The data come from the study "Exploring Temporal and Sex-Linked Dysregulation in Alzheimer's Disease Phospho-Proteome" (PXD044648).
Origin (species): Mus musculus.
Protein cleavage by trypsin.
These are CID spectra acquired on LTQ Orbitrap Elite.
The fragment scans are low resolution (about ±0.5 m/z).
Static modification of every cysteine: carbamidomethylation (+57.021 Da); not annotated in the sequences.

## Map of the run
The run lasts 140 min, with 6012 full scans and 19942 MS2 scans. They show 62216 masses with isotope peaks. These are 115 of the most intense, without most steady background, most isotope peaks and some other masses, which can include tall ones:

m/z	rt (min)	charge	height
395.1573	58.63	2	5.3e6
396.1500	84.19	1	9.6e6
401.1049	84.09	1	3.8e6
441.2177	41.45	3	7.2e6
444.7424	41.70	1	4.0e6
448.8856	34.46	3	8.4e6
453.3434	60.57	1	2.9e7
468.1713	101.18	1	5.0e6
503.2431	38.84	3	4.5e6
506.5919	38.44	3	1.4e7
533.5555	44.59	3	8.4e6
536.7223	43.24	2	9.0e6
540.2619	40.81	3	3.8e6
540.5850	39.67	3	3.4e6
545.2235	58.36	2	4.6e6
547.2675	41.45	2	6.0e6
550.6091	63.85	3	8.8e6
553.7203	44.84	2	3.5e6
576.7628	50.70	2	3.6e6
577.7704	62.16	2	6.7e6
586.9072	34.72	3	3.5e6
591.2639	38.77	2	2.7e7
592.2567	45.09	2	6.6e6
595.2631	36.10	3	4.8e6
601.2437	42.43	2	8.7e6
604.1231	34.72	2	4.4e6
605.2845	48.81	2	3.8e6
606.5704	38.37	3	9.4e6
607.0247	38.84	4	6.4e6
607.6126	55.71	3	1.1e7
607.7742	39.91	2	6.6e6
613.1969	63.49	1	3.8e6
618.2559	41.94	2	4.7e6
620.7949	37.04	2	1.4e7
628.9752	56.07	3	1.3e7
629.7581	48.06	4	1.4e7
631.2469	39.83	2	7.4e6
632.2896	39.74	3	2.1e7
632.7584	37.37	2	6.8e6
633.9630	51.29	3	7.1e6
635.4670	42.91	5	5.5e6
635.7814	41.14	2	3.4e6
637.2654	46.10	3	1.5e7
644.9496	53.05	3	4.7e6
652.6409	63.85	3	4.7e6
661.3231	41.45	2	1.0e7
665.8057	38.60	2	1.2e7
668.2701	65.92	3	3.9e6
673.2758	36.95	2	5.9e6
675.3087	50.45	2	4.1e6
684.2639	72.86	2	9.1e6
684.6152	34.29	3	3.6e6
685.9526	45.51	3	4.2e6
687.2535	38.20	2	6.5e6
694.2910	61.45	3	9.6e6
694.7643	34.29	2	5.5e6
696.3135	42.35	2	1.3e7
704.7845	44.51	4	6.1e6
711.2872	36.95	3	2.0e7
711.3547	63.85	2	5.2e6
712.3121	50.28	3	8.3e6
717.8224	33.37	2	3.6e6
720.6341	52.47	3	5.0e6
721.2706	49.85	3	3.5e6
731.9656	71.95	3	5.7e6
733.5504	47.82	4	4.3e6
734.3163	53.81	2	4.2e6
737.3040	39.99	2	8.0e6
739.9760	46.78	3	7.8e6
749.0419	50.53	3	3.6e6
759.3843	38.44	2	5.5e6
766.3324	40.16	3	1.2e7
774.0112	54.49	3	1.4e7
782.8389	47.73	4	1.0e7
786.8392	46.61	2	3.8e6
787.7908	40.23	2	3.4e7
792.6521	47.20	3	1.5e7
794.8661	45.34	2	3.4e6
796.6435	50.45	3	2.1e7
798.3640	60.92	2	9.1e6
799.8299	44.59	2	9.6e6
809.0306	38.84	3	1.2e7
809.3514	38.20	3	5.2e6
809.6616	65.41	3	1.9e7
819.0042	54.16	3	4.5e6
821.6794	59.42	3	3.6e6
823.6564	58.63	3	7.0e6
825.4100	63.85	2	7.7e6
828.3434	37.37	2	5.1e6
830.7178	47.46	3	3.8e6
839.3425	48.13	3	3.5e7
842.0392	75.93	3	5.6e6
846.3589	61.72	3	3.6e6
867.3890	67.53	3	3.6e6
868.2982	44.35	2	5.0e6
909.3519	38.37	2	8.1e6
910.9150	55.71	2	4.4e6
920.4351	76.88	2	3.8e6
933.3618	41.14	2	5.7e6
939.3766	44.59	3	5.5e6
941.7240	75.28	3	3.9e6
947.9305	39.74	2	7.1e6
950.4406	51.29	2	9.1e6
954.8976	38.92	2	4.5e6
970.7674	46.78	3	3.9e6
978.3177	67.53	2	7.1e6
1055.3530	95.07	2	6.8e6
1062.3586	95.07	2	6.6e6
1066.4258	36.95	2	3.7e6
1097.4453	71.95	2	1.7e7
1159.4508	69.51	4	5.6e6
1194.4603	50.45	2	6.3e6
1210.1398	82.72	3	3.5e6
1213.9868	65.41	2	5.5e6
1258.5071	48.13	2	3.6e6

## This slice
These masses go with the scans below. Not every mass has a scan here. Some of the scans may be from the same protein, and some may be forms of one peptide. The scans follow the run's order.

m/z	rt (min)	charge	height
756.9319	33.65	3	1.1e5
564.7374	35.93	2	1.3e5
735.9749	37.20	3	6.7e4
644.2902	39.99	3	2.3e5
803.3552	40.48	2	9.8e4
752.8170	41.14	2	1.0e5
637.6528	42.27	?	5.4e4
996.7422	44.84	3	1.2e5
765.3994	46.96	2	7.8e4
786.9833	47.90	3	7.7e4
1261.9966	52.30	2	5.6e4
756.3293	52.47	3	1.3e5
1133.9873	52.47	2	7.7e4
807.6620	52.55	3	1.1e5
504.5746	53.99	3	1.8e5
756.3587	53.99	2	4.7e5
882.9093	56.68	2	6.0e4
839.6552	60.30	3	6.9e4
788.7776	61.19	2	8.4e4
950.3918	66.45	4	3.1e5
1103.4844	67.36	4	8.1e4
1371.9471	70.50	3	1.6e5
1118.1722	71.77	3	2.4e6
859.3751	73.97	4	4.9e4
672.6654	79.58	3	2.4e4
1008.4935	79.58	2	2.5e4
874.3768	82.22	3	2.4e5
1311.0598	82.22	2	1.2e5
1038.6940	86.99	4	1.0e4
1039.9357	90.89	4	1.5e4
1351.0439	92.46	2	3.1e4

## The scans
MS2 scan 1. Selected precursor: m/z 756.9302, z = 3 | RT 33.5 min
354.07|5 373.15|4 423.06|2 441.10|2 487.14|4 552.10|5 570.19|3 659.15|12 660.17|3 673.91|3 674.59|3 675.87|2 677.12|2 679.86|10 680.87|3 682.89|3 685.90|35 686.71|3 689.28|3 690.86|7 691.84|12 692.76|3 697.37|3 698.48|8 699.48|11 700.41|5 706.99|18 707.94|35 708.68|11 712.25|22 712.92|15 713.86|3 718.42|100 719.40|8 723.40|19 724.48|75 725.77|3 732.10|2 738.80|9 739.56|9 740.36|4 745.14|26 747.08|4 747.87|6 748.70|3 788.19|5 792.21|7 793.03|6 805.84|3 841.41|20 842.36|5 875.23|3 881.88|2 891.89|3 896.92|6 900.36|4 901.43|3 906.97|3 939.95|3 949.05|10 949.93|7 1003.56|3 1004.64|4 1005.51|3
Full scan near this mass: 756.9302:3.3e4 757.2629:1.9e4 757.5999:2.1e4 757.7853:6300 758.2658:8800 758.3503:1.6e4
Annotation:
373.15: y3
659.15: y6
660.17: y6 M+1
724.48: precursor-H3PO4(3+)
788.19: y7
841.41: y15(2+)
875.23: y8
Plausible peptides: {"ENQSEGKGS(+79.97)DS(+79.97)DSEGDNPEK": 0.50, "ENQSEGKGS(+79.97)DSDS(+79.97)EGDNPEK": 0.15, "ENQSEGKGSDS(+79.97)DS(+79.97)EGDNPEK": 0.10, "something unlisted": 0.25}
These differ only in where the modification sits.
Source protein: Vacuolar protein sorting-associated protein 4A (Vps4a, Q8VEJ9), if the peptide is right

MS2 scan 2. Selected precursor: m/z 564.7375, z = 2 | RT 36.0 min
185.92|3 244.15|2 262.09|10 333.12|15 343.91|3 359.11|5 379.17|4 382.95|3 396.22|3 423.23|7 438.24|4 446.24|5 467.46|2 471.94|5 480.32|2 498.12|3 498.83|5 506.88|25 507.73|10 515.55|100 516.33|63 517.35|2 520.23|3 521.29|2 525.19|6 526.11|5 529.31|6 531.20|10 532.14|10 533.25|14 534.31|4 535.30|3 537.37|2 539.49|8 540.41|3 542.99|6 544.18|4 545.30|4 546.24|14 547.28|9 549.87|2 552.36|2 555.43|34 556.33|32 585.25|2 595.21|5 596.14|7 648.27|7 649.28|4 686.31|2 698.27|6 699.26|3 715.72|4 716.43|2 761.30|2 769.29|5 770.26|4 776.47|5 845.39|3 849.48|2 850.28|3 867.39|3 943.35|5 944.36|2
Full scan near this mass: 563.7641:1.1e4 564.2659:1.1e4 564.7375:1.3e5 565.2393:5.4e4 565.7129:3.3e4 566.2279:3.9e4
Annotation:
244.15: y2-H2O
262.09: y2
333.12: y3
446.24: y4
498.12: b5-H3PO4
515.55: precursor-H3PO4(2+)
533.25: y5
534.31: y5 M+1
555.43: precursor-H2O(2+)
585.25: b6-H3PO4
596.14: b5
648.27: y6
649.28: y6 M+1
698.27: b7-H3PO4
699.26: b7-H3PO4 M+1
769.29: b8-H3PO4
845.39: y8-H3PO4
850.28: b8-NH3
867.39: b8
943.35: y8
944.36: y8 M+1
Plausible peptides: {"ANS(+79.97)QDSLASR": 0.99}
Source protein: Microtubule-associated protein 1S (Map1s, Q8C052)

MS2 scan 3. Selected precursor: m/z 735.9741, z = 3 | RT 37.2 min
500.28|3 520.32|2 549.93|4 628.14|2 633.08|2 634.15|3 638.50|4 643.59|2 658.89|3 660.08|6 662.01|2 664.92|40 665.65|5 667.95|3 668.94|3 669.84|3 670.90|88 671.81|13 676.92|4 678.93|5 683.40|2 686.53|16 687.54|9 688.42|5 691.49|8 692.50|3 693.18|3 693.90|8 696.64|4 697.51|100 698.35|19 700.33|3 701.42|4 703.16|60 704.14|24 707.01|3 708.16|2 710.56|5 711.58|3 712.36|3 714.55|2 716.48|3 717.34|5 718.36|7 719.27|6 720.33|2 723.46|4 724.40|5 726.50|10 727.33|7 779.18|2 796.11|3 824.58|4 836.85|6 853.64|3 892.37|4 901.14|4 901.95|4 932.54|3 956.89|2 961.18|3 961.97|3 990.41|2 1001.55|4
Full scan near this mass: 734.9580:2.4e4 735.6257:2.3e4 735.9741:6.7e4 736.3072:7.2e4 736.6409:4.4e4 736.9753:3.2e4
Annotation:
500.28: y4
703.16: precursor-H3PO4(3+)
726.50: y6
Plausible peptides: {"(+42.01)-S(+79.97)VNSEKSSS(+79.97)SERPEPQQK": 0.30, "(+42.01)-S(+79.97)VNSEKSS(+79.97)SSERPEPQQK": 0.15, "(+42.01)-S(+79.97)VNSEKSSSS(+79.97)ERPEPQQK": 0.10, "(+42.01)-SVNS(+79.97)EKSSS(+79.97)SERPEPQQK": 0.05, "something unlisted": 0.40}
These differ only in where the modification sits.
Source protein: SRSF protein kinase 2 (Srpk2, O54781), if the peptide is right

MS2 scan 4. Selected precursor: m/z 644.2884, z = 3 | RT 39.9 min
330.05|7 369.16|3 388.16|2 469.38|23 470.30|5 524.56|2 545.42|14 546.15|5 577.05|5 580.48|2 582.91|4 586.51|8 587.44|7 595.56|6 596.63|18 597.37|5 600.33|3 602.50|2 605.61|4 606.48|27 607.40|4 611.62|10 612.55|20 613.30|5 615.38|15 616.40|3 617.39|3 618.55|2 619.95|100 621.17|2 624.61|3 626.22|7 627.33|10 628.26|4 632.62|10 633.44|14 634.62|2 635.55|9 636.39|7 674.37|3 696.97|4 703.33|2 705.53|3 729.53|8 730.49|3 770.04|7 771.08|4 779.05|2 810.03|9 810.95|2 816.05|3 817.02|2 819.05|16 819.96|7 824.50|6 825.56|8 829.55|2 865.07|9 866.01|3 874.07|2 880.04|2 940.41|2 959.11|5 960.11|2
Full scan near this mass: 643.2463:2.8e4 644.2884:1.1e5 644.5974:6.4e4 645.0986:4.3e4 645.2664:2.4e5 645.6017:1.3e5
Annotation: none made
Plausible peptides: none found

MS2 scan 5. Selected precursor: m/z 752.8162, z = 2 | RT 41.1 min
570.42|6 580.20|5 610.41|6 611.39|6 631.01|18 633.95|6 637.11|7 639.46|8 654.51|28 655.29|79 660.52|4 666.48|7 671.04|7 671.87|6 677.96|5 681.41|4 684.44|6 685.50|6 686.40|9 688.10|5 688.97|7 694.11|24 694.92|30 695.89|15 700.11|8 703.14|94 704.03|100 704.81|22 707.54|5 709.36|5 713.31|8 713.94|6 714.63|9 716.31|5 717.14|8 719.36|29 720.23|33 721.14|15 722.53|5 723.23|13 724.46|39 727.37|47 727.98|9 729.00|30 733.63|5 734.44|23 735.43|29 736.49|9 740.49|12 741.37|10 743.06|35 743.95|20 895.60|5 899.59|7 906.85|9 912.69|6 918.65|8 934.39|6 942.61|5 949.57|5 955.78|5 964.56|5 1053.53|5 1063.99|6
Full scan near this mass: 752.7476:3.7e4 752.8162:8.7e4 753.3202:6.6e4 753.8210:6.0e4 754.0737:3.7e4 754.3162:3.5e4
Annotation: none made
Plausible peptides: no reliable match

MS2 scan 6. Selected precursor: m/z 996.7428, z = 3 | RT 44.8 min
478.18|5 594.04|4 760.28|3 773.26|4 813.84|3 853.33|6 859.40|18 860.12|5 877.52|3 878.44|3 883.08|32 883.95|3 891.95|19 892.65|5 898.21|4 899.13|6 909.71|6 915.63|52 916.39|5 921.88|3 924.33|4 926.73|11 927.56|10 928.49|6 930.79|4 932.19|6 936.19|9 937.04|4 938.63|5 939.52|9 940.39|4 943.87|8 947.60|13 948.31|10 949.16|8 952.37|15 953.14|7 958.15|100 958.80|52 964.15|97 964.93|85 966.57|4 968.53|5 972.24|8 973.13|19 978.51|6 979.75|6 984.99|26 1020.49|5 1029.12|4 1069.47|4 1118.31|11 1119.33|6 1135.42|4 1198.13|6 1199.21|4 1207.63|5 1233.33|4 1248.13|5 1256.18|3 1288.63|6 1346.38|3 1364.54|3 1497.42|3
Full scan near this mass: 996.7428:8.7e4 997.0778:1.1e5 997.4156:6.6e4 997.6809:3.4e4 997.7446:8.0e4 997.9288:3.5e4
Annotation:
478.18: y4
760.28: y6
773.26: y14(2+)
859.40: y23(3+) or y24-H3PO4(3+)
878.44: b16(2+)
883.08: y25-H3PO4(3+)
891.95: y24(3+)
915.63: y25(3+)
932.19: y8
936.19: b17(2+)
964.15: precursor-H3PO4(3+)
1029.12: b19(2+)
1118.31: y10
1119.33: y10 M+1
1135.42: y11-H3PO4
1233.33: y11
1256.18: b23(2+)
1346.38: y12
Plausible peptides: {"EDAPPEDKESESEAKLDGETAS(+79.97)DSESR": 0.60, "EDAPPEDKESESEAKLDGET(+79.97)ASDSESR": 0.10, "EDAPPEDKESESEAKLDGETASDS(+79.97)ESR": 0.05, "EDAPPEDKESESEAKLDGETASDSES(+79.97)R": 0.05}
These differ only in where the modification sits.
Source protein: Phosphatidate cytidylyltransferase 2 (Cds2, Q99L43)

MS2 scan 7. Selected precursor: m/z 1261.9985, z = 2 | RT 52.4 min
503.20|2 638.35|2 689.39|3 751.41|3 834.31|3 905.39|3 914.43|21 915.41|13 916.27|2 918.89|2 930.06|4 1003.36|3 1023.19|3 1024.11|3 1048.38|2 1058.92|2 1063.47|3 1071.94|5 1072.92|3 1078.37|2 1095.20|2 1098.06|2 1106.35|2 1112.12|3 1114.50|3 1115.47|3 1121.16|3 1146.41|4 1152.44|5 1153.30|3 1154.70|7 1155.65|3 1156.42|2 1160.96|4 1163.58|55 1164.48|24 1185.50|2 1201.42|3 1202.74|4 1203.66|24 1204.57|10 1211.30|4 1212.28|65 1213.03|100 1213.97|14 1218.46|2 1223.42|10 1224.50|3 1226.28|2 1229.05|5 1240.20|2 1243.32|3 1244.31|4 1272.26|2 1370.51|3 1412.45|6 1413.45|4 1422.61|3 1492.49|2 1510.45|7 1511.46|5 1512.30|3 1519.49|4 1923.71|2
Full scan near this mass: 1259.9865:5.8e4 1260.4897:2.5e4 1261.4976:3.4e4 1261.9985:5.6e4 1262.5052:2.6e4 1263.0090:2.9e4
Annotation: none made
Plausible peptides: unassigned

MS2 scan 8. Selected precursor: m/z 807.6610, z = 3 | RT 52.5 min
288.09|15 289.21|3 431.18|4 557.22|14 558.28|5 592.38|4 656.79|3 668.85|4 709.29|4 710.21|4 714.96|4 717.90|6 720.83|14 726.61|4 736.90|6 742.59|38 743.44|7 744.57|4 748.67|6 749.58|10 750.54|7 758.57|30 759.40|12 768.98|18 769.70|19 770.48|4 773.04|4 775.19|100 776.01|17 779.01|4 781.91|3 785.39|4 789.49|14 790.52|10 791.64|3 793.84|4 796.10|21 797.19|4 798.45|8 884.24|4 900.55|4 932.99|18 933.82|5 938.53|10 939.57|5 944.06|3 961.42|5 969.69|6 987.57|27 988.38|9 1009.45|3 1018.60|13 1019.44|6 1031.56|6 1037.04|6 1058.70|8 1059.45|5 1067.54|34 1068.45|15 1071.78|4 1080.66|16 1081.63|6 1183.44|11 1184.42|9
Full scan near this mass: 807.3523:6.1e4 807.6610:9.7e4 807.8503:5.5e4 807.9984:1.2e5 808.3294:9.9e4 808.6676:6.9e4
Annotation:
288.09: y2
431.18: b4-NH3
557.22: y5
558.28: y5 M+1
668.85: y12-H3PO4(2+)
717.90: y12(2+)
720.83: y19(3+)
749.58: b20(3+)
758.57: y20(3+)
769.70: y14-H3PO4(2+)
775.19: precursor-H3PO4(3+)
785.39: b7
900.55: y15(2+)
932.99: b16(2+)
938.53: y17-H3PO4(2+)
944.06: y16(2+)
987.57: y17(2+)
1018.60: b19-H3PO4(2+)
1031.56: y19-H3PO4(2+)
1037.04: y18(2+)
1058.70: b19-H2O(2+) or b19-NH3(2+)
1067.54: b19(2+)
1080.66: y19(2+)
Plausible peptides: {"FNSVSSYSDS(+79.97)RKSS(+79.97)GDGPDLR": 0.45, "FNSVSSYSDS(+79.97)RKS(+79.97)SGDGPDLR": 0.25, "FNSVSSYSDSRKS(+79.97)S(+79.97)GDGPDLR": 0.25}
These differ only in where the modification sits.
Source protein: Nitric oxide synthase 1 (Nos1, Q9Z0J4)

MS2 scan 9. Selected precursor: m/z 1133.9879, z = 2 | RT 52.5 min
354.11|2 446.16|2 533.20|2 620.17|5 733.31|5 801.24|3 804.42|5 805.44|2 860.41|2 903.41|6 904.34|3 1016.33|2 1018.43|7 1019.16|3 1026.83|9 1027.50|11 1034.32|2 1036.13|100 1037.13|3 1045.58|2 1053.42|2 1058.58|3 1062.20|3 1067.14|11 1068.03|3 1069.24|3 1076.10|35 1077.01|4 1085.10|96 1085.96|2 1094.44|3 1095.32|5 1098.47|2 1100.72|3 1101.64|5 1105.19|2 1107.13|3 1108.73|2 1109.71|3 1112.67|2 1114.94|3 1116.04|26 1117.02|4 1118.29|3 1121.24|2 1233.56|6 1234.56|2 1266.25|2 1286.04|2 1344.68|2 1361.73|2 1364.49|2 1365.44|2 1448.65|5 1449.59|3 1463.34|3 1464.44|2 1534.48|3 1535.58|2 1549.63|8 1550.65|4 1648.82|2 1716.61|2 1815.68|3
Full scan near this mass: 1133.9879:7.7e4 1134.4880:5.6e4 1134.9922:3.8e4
Annotation:
354.11: b3-H3PO4
446.16: y4
533.20: y5
620.17: b5-H3PO4
733.31: y7
801.24: b6-H2O
804.42: y8
805.44: y8 M+1
903.41: y9
904.34: y9 M+1
1016.33: b8-H2O
1018.43: y10
1034.32: b8
1085.10: precursor-H3PO4(2+)
1121.24: b9
1233.56: y12
1234.56: y12 M+1
1361.73: y13
1364.49: b11
1365.44: b12-H3PO4
1448.65: y14
1449.59: y14 M+1
1534.48: b13
1535.58: b13 M+1
1549.63: y15
1550.65: y15 M+1
1648.82: y16
1716.61: b15-H2O
1815.68: y17
Plausible peptides: {"RQS(+79.97)S(+79.97)VTSQSQDVASLSSPSR": 0.98}
Source protein: Calcium-transporting ATPase (Atp2b2, S4R1C4)

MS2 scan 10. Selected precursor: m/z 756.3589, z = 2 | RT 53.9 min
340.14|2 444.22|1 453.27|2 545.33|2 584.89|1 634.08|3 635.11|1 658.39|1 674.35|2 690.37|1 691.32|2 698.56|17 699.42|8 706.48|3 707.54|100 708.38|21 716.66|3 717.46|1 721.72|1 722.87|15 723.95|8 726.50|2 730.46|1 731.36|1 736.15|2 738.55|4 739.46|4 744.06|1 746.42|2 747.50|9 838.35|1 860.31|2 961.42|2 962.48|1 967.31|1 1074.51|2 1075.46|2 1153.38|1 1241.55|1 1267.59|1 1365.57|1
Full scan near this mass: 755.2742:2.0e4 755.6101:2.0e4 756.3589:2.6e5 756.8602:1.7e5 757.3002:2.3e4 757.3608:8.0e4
Annotation:
340.14: b3-H3PO4
453.27: b4-H3PO4
545.33: y5
674.35: y6
707.54: precursor-H3PO4(2+)
747.50: precursor-H2O(2+)
860.31: y8
961.42: y9
962.48: y9 M+1
967.31: b8
1153.38: b10
1267.59: b12-H3PO4
1365.57: b12
Plausible peptides: {"RNS(+79.97)LTGEEGELVK": 0.98}
Source protein: Sphingosine-1-phosphate phosphatase 1 (Sgpp1, Q9JI99)

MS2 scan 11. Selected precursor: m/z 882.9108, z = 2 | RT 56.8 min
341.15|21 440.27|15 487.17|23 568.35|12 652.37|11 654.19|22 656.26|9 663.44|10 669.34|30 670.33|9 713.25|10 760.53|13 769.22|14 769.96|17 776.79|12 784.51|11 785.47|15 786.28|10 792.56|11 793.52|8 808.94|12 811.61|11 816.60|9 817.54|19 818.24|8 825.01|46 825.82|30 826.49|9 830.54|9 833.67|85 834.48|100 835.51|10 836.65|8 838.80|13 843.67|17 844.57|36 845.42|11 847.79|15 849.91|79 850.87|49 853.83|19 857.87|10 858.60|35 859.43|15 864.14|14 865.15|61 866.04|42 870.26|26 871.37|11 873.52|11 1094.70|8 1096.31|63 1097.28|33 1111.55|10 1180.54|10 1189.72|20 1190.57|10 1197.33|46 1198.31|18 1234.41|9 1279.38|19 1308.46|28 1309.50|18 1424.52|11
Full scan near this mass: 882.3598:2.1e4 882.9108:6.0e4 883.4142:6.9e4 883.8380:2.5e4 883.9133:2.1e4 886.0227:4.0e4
Annotation:
341.15: b3
440.27: b4
487.17: y4
568.35: b5
652.37: b6-NH3
654.19: y5
663.44: y11(2+)
669.34: b6
670.33: b6 M+1
776.79: y14-H3PO4(2+)
833.67: precursor-H3PO4(2+)
870.26: y7
871.37: y7 M+1
1096.31: y9
1097.28: y9 M+1
1111.55: b10
1180.54: b11-H3PO4
1197.33: y10
1198.31: y10 M+1
1308.46: y11-NH3
1309.50: y11-NH3 M+1
1424.52: y12
Plausible peptides: {"NILVQTPESES(+79.97)PQSR": 0.95, "NILVQTPESESPQS(+79.97)R": 0.05}
These differ only in where the modification sits.
Source protein: E3 ubiquitin-protein ligase TRIM9 (Trim9, Q8C7M3)

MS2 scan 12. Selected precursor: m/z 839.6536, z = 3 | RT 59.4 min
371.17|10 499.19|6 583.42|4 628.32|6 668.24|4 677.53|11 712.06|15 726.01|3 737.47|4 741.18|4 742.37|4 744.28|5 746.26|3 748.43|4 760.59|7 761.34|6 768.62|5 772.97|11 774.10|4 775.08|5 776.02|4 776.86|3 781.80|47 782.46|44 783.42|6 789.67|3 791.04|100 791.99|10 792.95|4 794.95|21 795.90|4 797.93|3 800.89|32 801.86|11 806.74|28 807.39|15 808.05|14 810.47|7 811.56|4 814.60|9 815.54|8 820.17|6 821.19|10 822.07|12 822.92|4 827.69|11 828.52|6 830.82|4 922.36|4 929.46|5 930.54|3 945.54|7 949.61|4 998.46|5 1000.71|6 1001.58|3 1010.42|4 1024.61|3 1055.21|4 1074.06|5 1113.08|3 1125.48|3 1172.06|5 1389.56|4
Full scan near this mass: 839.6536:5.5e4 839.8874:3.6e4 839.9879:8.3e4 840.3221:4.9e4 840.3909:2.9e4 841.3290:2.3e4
Annotation:
371.17: y3
499.19: y4
628.32: y5
737.47: y12(2+)
794.95: y13(2+) or b14(2+)
807.39: precursor-H3PO4(3+)
814.60: y6
Plausible peptides: {"SADCS(+79.97)VQTDDEDNADWEQPVR": 0.50, "S(+79.97)ADCSVQTDDEDNADWEQPVR": 0.35, "SADCSVQT(+79.97)DDEDNADWEQPVR": 0.05}
These differ only in where the modification sits.
Source protein: Protein bassoon (Bsn, O88737)

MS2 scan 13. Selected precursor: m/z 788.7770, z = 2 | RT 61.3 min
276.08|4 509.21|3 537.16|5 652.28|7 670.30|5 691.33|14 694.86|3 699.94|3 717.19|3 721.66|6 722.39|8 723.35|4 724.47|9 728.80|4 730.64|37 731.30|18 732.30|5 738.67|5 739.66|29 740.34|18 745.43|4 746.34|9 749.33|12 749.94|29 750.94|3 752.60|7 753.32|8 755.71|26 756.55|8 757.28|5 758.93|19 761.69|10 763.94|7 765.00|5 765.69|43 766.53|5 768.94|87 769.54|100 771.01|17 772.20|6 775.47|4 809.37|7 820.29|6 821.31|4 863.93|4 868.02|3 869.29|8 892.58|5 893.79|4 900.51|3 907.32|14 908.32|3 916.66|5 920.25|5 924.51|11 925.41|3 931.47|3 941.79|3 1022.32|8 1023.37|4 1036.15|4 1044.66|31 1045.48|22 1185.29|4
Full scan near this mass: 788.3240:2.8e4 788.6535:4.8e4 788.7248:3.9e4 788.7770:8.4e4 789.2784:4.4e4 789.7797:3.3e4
Annotation:
537.16: b4-H2O
652.28: b5-H2O
670.30: b5
722.39: y7-H3PO4
724.47: y12(2+)
739.66: precursor-H3PO4(2+)
757.28: b6
809.37: y8-H3PO4
820.29: y7
821.31: y7 M+1
907.32: y8
908.32: y8 M+1
924.51: y9-H3PO4
925.41: y9-H3PO4 M+1
1022.32: y9
1023.37: y9 M+1
1185.29: y10
Plausible peptides: {"EFDYDSPHGLDS(+79.97)D": 0.60, "EFDYDS(+79.97)PHGLDSD": 0.25}
These differ only in where the modification sits.
Source protein: Probable RNA polymerase II nuclear localization protein SLC7A6OS (Slc7a6os, Q7TPE5)

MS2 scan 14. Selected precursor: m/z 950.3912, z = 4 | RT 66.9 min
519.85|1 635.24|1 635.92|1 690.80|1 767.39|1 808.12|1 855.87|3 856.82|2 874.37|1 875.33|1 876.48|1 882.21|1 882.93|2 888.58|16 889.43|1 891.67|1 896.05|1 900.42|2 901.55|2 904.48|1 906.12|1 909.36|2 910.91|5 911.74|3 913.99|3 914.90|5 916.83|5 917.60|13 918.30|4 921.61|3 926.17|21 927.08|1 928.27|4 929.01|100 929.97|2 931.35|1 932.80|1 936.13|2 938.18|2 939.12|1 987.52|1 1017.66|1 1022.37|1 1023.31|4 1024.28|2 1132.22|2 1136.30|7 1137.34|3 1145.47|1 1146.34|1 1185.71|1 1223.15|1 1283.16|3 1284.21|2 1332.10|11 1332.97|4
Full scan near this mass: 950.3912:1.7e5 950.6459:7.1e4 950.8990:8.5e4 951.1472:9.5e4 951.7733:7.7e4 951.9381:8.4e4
Annotation:
888.58: y22(3+)
1023.31: b8
1024.28: b8 M+1
1283.16: y22-H3PO4(2+)
1332.10: y22(2+)
Plausible peptides: {"LHES(+79.97)EEAFIPDDS(+79.97)SQYRTPS(+79.97)PGEQQQVQEVK": 0.15, "LHES(+79.97)EEAFIPDDSSQYRT(+79.97)PS(+79.97)PGEQQQVQEVK": 0.15, "LHES(+79.97)EEAFIPDDSS(+79.97)QYRTPS(+79.97)PGEQQQVQEVK": 0.15, "something unlisted": 0.55}
These differ only in where the modification sits.
Source protein: Small membrane A-kinase anchor protein (Q9CPS8), if the peptide is right

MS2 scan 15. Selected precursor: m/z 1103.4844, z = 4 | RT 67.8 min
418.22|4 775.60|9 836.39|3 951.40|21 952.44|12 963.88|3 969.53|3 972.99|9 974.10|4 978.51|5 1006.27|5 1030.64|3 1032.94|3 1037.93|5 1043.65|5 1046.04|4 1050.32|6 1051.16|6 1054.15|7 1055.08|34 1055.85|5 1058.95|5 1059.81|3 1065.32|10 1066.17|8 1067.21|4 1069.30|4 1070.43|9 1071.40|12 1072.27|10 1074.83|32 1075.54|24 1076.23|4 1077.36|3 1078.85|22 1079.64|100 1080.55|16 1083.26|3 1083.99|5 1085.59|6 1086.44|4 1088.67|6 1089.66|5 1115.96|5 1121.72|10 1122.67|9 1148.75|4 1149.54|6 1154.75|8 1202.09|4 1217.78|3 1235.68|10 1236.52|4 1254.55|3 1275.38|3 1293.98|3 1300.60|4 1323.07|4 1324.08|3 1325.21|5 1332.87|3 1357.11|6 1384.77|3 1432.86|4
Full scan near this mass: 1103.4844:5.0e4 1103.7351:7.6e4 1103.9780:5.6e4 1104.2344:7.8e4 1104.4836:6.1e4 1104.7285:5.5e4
Annotation:
418.22: y4
775.60: b14(2+)
836.39: b8
951.40: b9
952.44: b9 M+1
978.51: b18(2+)
1121.72: y30-H3PO4(3+) or y29(3+)
1235.68: y32(3+)
Plausible peptides: {"KDVPLGPEDPKEEDGSFDYSDEDNKPLQGS(+79.97)QTS(+79.97)LDGTIK": 0.15, "KDVPLGPEDPKEEDGSFDYS(+79.97)DEDNKPLQGSQTS(+79.97)LDGTIK": 0.10, "KDVPLGPEDPKEEDGS(+79.97)FDYSDEDNKPLQGSQTS(+79.97)LDGTIK": 0.10, "KDVPLGPEDPKEEDGSFDYS(+79.97)DEDNKPLQGS(+79.97)QTSLDGTIK": 0.05, "something unlisted": 0.60}
These differ only in where the modification sits.
Source protein: Neurofascin (Nfasc, Q810U3), if the peptide is right

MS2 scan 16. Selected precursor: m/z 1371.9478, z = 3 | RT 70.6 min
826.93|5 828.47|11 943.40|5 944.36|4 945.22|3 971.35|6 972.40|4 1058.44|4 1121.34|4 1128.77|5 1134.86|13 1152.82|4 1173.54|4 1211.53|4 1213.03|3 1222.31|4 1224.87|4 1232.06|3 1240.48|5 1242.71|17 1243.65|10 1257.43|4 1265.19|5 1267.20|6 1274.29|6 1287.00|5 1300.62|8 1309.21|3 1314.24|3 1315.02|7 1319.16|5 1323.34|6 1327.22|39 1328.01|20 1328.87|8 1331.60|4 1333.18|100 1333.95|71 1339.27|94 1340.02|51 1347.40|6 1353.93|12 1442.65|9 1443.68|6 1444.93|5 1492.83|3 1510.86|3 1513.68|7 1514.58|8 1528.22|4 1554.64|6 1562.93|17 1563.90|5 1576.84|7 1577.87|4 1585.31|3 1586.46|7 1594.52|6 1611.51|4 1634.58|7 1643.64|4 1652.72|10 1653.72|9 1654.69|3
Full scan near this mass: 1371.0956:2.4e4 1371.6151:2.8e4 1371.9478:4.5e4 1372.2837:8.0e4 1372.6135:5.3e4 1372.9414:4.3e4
Annotation:
828.47: y7
943.40: y8
944.36: y8 M+1
971.35: b9-H2O
1058.44: y9
1134.86: y21(2+)
1242.71: y23(2+)
1287.00: b25-H3PO4(2+)
1327.22: b25-H2O(2+)
1339.27: precursor-H3PO4(3+)
1347.40: b13
1442.65: y13
1443.68: y13 M+1
1513.68: y29-H3PO4(2+)
1514.58: b14
1528.22: b29(2+)
1562.93: y29(2+)
1652.72: y15
1653.72: y15 M+1
Plausible peptides: {"ESESEAKLDGETAS(+79.97)DSESRAETAPLPTSVDDTPEVLNR as its M+1 isotope": 0.50, "ESESEAKLDGET(+79.97)ASDSESRAETAPLPTSVDDTPEVLNR as its M+1 isotope": 0.30, "something unlisted": 0.20}
These differ only in where the modification sits.
Source protein: Phosphatidate cytidylyltransferase 2 (Cds2, Q99L43), if the peptide is right

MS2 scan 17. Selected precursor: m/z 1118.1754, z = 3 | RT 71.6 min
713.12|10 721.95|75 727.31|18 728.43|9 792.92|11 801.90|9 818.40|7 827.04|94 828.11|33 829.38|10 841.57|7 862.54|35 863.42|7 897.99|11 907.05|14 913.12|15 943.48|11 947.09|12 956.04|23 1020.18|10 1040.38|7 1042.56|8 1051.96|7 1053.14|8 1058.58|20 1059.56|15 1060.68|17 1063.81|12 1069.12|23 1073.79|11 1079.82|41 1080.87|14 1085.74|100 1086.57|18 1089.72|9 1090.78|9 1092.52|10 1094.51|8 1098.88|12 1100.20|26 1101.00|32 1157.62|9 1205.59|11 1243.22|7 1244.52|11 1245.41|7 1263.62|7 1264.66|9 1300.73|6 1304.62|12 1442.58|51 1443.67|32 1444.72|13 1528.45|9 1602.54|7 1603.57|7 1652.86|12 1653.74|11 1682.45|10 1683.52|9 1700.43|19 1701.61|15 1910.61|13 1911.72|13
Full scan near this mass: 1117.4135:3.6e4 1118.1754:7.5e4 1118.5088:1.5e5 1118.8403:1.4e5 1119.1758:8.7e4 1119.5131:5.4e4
Annotation:
721.95: y13(2+)
727.31: y6
728.43: y6 M+1
801.90: b16-H3PO4(2+)
827.04: y15(2+)
841.57: b16-H2O(2+)
862.54: y16(2+)
907.05: b18-H3PO4(2+)
913.12: y17(2+)
943.48: y8
956.04: b18(2+)
1040.38: y9-H2O
1058.58: y9
1059.56: y9 M+1
1085.74: precursor-H3PO4(3+)
1090.78: y20(2+)
1098.88: b22-H3PO4(2+) or b21(2+)
1157.62: y10
1205.59: b23(2+)
1244.52: y11
1245.41: y11 M+1
1264.66: b25-H3PO4(2+)
1304.62: b25-H2O(2+)
1442.58: y13
1443.67: y13 M+1
1528.45: b14
1602.54: b16-H3PO4
1603.57: b16-H3PO4 M+1
1652.86: y15
1653.74: y15 M+1
1682.45: b16-H2O
1683.52: b16-H2O M+1
1700.43: b16
1701.61: b16 M+1
1910.61: b18
1911.72: b18 M+1
Plausible peptides: {"LDGETASDSES(+79.97)RAETAPLPTSVDDTPEVLNR": 0.35, "LDGETAS(+79.97)DSESRAETAPLPTSVDDTPEVLNR": 0.25, "LDGET(+79.97)ASDSESRAETAPLPTSVDDTPEVLNR": 0.15, "LDGETASDS(+79.97)ESRAETAPLPTSVDDTPEVLNR": 0.10}
These differ only in where the modification sits.
Source protein: Phosphatidate cytidylyltransferase 2 (Cds2, Q99L43)

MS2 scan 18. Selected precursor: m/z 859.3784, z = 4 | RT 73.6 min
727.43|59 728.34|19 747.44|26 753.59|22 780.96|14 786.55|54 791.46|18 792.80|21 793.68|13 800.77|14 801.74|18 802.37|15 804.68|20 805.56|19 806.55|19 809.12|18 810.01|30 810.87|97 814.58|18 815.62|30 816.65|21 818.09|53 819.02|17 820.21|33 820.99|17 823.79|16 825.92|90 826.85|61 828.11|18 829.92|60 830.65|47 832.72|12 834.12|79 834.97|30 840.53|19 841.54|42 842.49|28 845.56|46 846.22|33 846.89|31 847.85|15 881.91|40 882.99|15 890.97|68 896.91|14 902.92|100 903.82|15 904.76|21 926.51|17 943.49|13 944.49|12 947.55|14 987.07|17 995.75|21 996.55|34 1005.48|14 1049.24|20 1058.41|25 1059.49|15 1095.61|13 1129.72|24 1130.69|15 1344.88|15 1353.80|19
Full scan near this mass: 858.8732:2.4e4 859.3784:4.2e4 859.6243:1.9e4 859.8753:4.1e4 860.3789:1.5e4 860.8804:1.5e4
Annotation:
727.43: y6
728.34: y6 M+1
806.55: b15-H3PO4(2+)
890.97: b16(2+)
943.49: y8
995.75: b19-H3PO4(2+) or b18(2+)
1058.41: y9
1059.49: y9 M+1
1353.80: b25(2+)
Plausible peptides: {"LDGETAS(+79.97)DSES(+79.97)RAETAPLPTSVDDTPEVLNR as its M+2 isotope": 0.15, "LDGETAS(+79.97)DS(+79.97)ESRAETAPLPTSVDDTPEVLNR as its M+2 isotope": 0.15, "LDGET(+79.97)ASDSES(+79.97)RAETAPLPTSVDDTPEVLNR as its M+2 isotope": 0.10, "LDGET(+79.97)ASDS(+79.97)ESRAETAPLPTSVDDTPEVLNR as its M+2 isotope": 0.10, "something unlisted": 0.50}
These differ only in where the modification sits.
Source protein: Phosphatidate cytidylyltransferase 2 (Cds2, Q99L43), if the peptide is right

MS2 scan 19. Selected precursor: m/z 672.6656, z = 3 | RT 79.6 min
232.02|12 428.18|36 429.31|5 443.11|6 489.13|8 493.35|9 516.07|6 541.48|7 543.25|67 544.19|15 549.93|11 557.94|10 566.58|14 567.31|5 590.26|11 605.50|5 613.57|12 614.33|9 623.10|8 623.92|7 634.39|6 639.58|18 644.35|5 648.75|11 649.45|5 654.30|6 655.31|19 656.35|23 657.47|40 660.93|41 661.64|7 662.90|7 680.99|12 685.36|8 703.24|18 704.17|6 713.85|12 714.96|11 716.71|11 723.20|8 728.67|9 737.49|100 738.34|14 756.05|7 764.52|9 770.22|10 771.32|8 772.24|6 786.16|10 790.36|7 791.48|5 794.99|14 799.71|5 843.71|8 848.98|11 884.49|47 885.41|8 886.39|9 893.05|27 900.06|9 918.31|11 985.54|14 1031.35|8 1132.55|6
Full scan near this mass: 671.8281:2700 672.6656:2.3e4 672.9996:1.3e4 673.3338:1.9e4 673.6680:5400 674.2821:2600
Annotation:
232.02: b2 or y2
428.18: y4
429.31: y4 M+1
489.13: b5
493.35: y9(2+)
543.25: y5
544.19: y5 M+1
549.93: y10(2+)
557.94: b11-H2O(2+)
566.58: b11(2+)
590.26: b6
656.35: y6
657.47: y12(2+)
680.99: b13(2+)
703.24: b7
704.17: b7 M+1
713.85: y13(2+)
737.49: b14(2+)
764.52: y14(2+)
770.22: y7
790.36: b8
794.99: b15(2+)
884.49: y8
885.41: y8 M+1
893.05: y17(2+) or b17(2+)
918.31: b9
985.54: y9
1031.35: b10
1132.55: b11
Plausible peptides: {"ACADATLSQITNNIDPVGR": 0.99}
Source protein: Guanine nucleotide-binding protein G(I)/G(S)/G(T) subunit beta-1 (Gnb1, P62874)

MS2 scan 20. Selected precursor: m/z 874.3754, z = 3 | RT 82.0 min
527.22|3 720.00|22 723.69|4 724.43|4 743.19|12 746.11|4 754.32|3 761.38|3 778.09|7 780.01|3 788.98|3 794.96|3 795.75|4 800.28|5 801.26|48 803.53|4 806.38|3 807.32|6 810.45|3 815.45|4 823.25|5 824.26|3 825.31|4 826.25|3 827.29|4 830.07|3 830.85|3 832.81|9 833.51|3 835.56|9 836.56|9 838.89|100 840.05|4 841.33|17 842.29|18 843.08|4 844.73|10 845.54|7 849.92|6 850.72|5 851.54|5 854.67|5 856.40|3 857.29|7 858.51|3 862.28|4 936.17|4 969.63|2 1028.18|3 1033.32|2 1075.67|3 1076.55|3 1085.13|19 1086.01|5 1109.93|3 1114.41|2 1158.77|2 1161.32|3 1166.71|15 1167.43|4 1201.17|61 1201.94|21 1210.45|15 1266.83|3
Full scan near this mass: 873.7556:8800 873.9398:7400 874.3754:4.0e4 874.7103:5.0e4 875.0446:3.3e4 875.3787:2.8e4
Annotation:
754.32: b14(2+)
788.98: b15-H3PO4(2+)
1085.13: b20(2+)
1114.41: y10
1166.71: b21(2+)
1201.17: b22-H2O(2+)
1210.45: b22(2+)
Plausible peptides: {"DKEETEGNESSEATS(+79.97)PVNAIYSLA": 0.85, "something unlisted": 0.15}
Source protein: Neurofascin (Nfasc, Q810U3)

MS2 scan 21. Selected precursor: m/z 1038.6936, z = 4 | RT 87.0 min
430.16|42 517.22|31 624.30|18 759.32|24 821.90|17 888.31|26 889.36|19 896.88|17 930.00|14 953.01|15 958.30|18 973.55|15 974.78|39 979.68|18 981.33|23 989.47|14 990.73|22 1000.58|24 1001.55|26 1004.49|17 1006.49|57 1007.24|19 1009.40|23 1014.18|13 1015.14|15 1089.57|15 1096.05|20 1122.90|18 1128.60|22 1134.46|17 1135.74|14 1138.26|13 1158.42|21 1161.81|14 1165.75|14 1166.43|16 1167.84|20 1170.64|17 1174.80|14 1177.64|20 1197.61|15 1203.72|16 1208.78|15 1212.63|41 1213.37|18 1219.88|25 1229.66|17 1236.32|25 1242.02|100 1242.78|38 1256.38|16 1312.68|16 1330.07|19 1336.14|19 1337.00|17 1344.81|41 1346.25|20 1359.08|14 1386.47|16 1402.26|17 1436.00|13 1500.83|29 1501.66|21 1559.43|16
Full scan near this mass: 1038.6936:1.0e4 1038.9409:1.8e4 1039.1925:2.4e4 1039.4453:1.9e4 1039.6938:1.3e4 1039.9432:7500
Annotation:
430.16: y4
517.22: y5
624.30: b5
759.32: y7
888.31: y8
889.36: y8 M+1
1001.55: b16(2+)
1006.49: y25(3+)
1014.18: precursor-H3PO4(4+)
1134.46: y10
1158.42: b18(2+)
1336.14: b21-H2O(2+)
1344.81: b21(2+)
1559.43: b25(2+)
Plausible peptides: {"(-17.03)-QQQQQQQQQQQEQQHSS(+79.97)FEDELSEVFENQSPDAK": 0.40, "(-17.03)-QQQQQQQQQQQEQQHS(+79.97)SFEDELSEVFENQSPDAK": 0.25, "(-17.03)-QQQQQQQQQQQEQQHSSFEDELS(+79.97)EVFENQSPDAK": 0.20}
These differ only in where the modification sits.
Source protein: Chromogranin-A (Chga, P26339)

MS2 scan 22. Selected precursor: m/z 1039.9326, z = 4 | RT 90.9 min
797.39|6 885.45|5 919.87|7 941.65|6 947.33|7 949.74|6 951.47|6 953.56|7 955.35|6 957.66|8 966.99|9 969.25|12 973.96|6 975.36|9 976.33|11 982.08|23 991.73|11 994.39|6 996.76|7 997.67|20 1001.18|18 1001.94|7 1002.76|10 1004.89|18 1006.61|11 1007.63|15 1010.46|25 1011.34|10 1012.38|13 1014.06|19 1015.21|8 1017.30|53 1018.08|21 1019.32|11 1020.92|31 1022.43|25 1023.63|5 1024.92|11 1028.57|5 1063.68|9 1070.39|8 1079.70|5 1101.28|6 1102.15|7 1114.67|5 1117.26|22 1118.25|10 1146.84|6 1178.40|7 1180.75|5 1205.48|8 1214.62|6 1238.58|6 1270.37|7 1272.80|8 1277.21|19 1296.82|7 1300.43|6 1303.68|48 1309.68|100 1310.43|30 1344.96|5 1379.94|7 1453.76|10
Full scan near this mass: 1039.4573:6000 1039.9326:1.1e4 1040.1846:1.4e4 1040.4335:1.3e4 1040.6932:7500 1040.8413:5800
Annotation: none made
Plausible peptides: no confident match

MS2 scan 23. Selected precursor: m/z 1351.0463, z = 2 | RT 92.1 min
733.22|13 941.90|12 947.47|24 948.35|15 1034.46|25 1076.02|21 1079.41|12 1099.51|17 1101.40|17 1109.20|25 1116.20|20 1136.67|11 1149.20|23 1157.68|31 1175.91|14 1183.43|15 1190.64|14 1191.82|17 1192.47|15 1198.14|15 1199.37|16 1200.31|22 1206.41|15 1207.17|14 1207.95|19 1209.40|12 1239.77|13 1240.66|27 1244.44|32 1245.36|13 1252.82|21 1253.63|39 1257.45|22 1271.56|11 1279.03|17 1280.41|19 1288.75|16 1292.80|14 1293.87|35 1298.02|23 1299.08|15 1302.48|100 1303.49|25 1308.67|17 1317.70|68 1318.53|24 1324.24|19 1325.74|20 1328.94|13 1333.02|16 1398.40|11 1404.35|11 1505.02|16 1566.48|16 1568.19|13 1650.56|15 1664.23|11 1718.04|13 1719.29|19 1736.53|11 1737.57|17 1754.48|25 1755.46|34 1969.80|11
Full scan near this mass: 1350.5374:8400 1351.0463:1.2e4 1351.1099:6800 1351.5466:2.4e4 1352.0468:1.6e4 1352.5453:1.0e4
Annotation:
733.22: y7-H2O
947.47: y9
948.35: y9 M+1
1034.46: y10
1076.02: b20-H3PO4(2+)
1101.40: b10-H3PO4
1157.68: b21-H3PO4(2+)
1199.37: b10
1206.41: y12 or b21(2+)
1244.44: y23-H3PO4(2+)
1257.45: b23-H3PO4(2+)
1293.87: y23(2+)
1302.48: precursor-H3PO4(2+)
1566.48: b13
1736.53: b15-H2O
1737.57: b15-NH3
1754.48: b15
1755.46: b15 M+1
1969.80: y18
Plausible peptides: {"DKEETEGNES(+79.97)S(+79.97)EATSPVNAIYSLA": 0.15, "DKEETEGNES(+79.97)SEATS(+79.97)PVNAIYSLA": 0.15, "DKEET(+79.97)EGNESS(+79.97)EATSPVNAIYSLA": 0.10, "DKEET(+79.97)EGNESSEATS(+79.97)PVNAIYSLA": 0.10, "something unlisted": 0.50}
These differ only in where the modification sits.
Source protein: Neurofascin (Nfasc, Q810U3), if the peptide is right

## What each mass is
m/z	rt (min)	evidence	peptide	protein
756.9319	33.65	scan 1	ENQSEGKGS(+79.97)DS(+79.97)DSEGDNPEK (uncertain)	Vps4a, if the peptide is right
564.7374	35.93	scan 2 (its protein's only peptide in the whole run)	ANS(+79.97)QDSLASR	Map1s (rests on one peptide)
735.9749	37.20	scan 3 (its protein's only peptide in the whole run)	(+42.01)-S(+79.97)VNSEKSSS(+79.97)SERPEPQQK (only a guess)	Srpk2, if the peptide is right (rests on one peptide)
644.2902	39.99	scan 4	unassigned	-
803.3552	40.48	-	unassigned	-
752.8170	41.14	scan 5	unassigned	-
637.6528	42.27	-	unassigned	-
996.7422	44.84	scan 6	EDAPPEDKESESEAKLDGETAS(+79.97)DSESR (site uncertain)	Cds2
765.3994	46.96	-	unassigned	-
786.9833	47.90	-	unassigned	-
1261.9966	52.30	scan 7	unassigned	-
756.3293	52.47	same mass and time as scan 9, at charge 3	RQS(+79.97)S(+79.97)VTSQSQDVASLSSPSR	Atp2b2
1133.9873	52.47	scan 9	RQS(+79.97)S(+79.97)VTSQSQDVASLSSPSR	Atp2b2
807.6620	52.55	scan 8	FNSVSSYSDS(+79.97)RKSS(+79.97)GDGPDLR (site uncertain)	Nos1
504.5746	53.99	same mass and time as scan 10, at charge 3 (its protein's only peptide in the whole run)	RNS(+79.97)LTGEEGELVK	Sgpp1 (rests on one peptide)
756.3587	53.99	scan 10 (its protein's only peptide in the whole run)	RNS(+79.97)LTGEEGELVK	Sgpp1 (rests on one peptide)
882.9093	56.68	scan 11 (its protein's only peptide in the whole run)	NILVQTPESES(+79.97)PQSR (site uncertain)	Trim9 (rests on one peptide)
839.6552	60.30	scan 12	SADCS(+79.97)VQTDDEDNADWEQPVR (site uncertain)	Bsn
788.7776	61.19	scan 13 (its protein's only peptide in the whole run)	EFDYDSPHGLDS(+79.97)D (site uncertain)	Slc7a6os (rests on one peptide)
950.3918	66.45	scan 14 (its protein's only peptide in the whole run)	LHES(+79.97)EEAFIPDDS(+79.97)SQYRTPS(+79.97)PGEQQQVQEVK (only a guess)	Small membrane A-kinase anchor protein (Q9CPS8), if the peptide is right (rests on one peptide)
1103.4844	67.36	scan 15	KDVPLGPEDPKEEDGSFDYSDEDNKPLQGS(+79.97)QTS(+79.97)LDGTIK (only a guess)	Nfasc, if the peptide is right
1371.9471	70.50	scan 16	ESESEAKLDGETAS(+79.97)DSESRAETAPLPTSVDDTPEVLNR as its M+1 isotope (only a guess)	Cds2, if the peptide is right
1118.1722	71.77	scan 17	LDGETASDSES(+79.97)RAETAPLPTSVDDTPEVLNR (site uncertain)	Cds2
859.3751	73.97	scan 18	LDGETAS(+79.97)DSES(+79.97)RAETAPLPTSVDDTPEVLNR as its M+2 isotope (only a guess)	Cds2, if the peptide is right
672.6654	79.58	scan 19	ACADATLSQITNNIDPVGR	Gnb1
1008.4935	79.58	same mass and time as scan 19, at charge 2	ACADATLSQITNNIDPVGR	Gnb1
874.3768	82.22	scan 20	DKEETEGNESSEATS(+79.97)PVNAIYSLA	Nfasc
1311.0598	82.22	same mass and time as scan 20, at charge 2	DKEETEGNESSEATS(+79.97)PVNAIYSLA	Nfasc
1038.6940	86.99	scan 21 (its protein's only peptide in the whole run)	(-17.03)-QQQQQQQQQQQEQQHSS(+79.97)FEDELSEVFENQSPDAK (site uncertain)	Chga (rests on one peptide)
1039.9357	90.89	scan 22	unassigned	-
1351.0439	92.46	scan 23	DKEETEGNES(+79.97)S(+79.97)EATSPVNAIYSLA (only a guess)	Nfasc, if the peptide is right

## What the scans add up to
- Scans 6 and 17: 2 peptides of Phosphatidate cytidylyltransferase 2 (Cds2, Q99L43). These scans cover residues 11-56 of its 444 residues. Scans 16 and 18 may belong here too.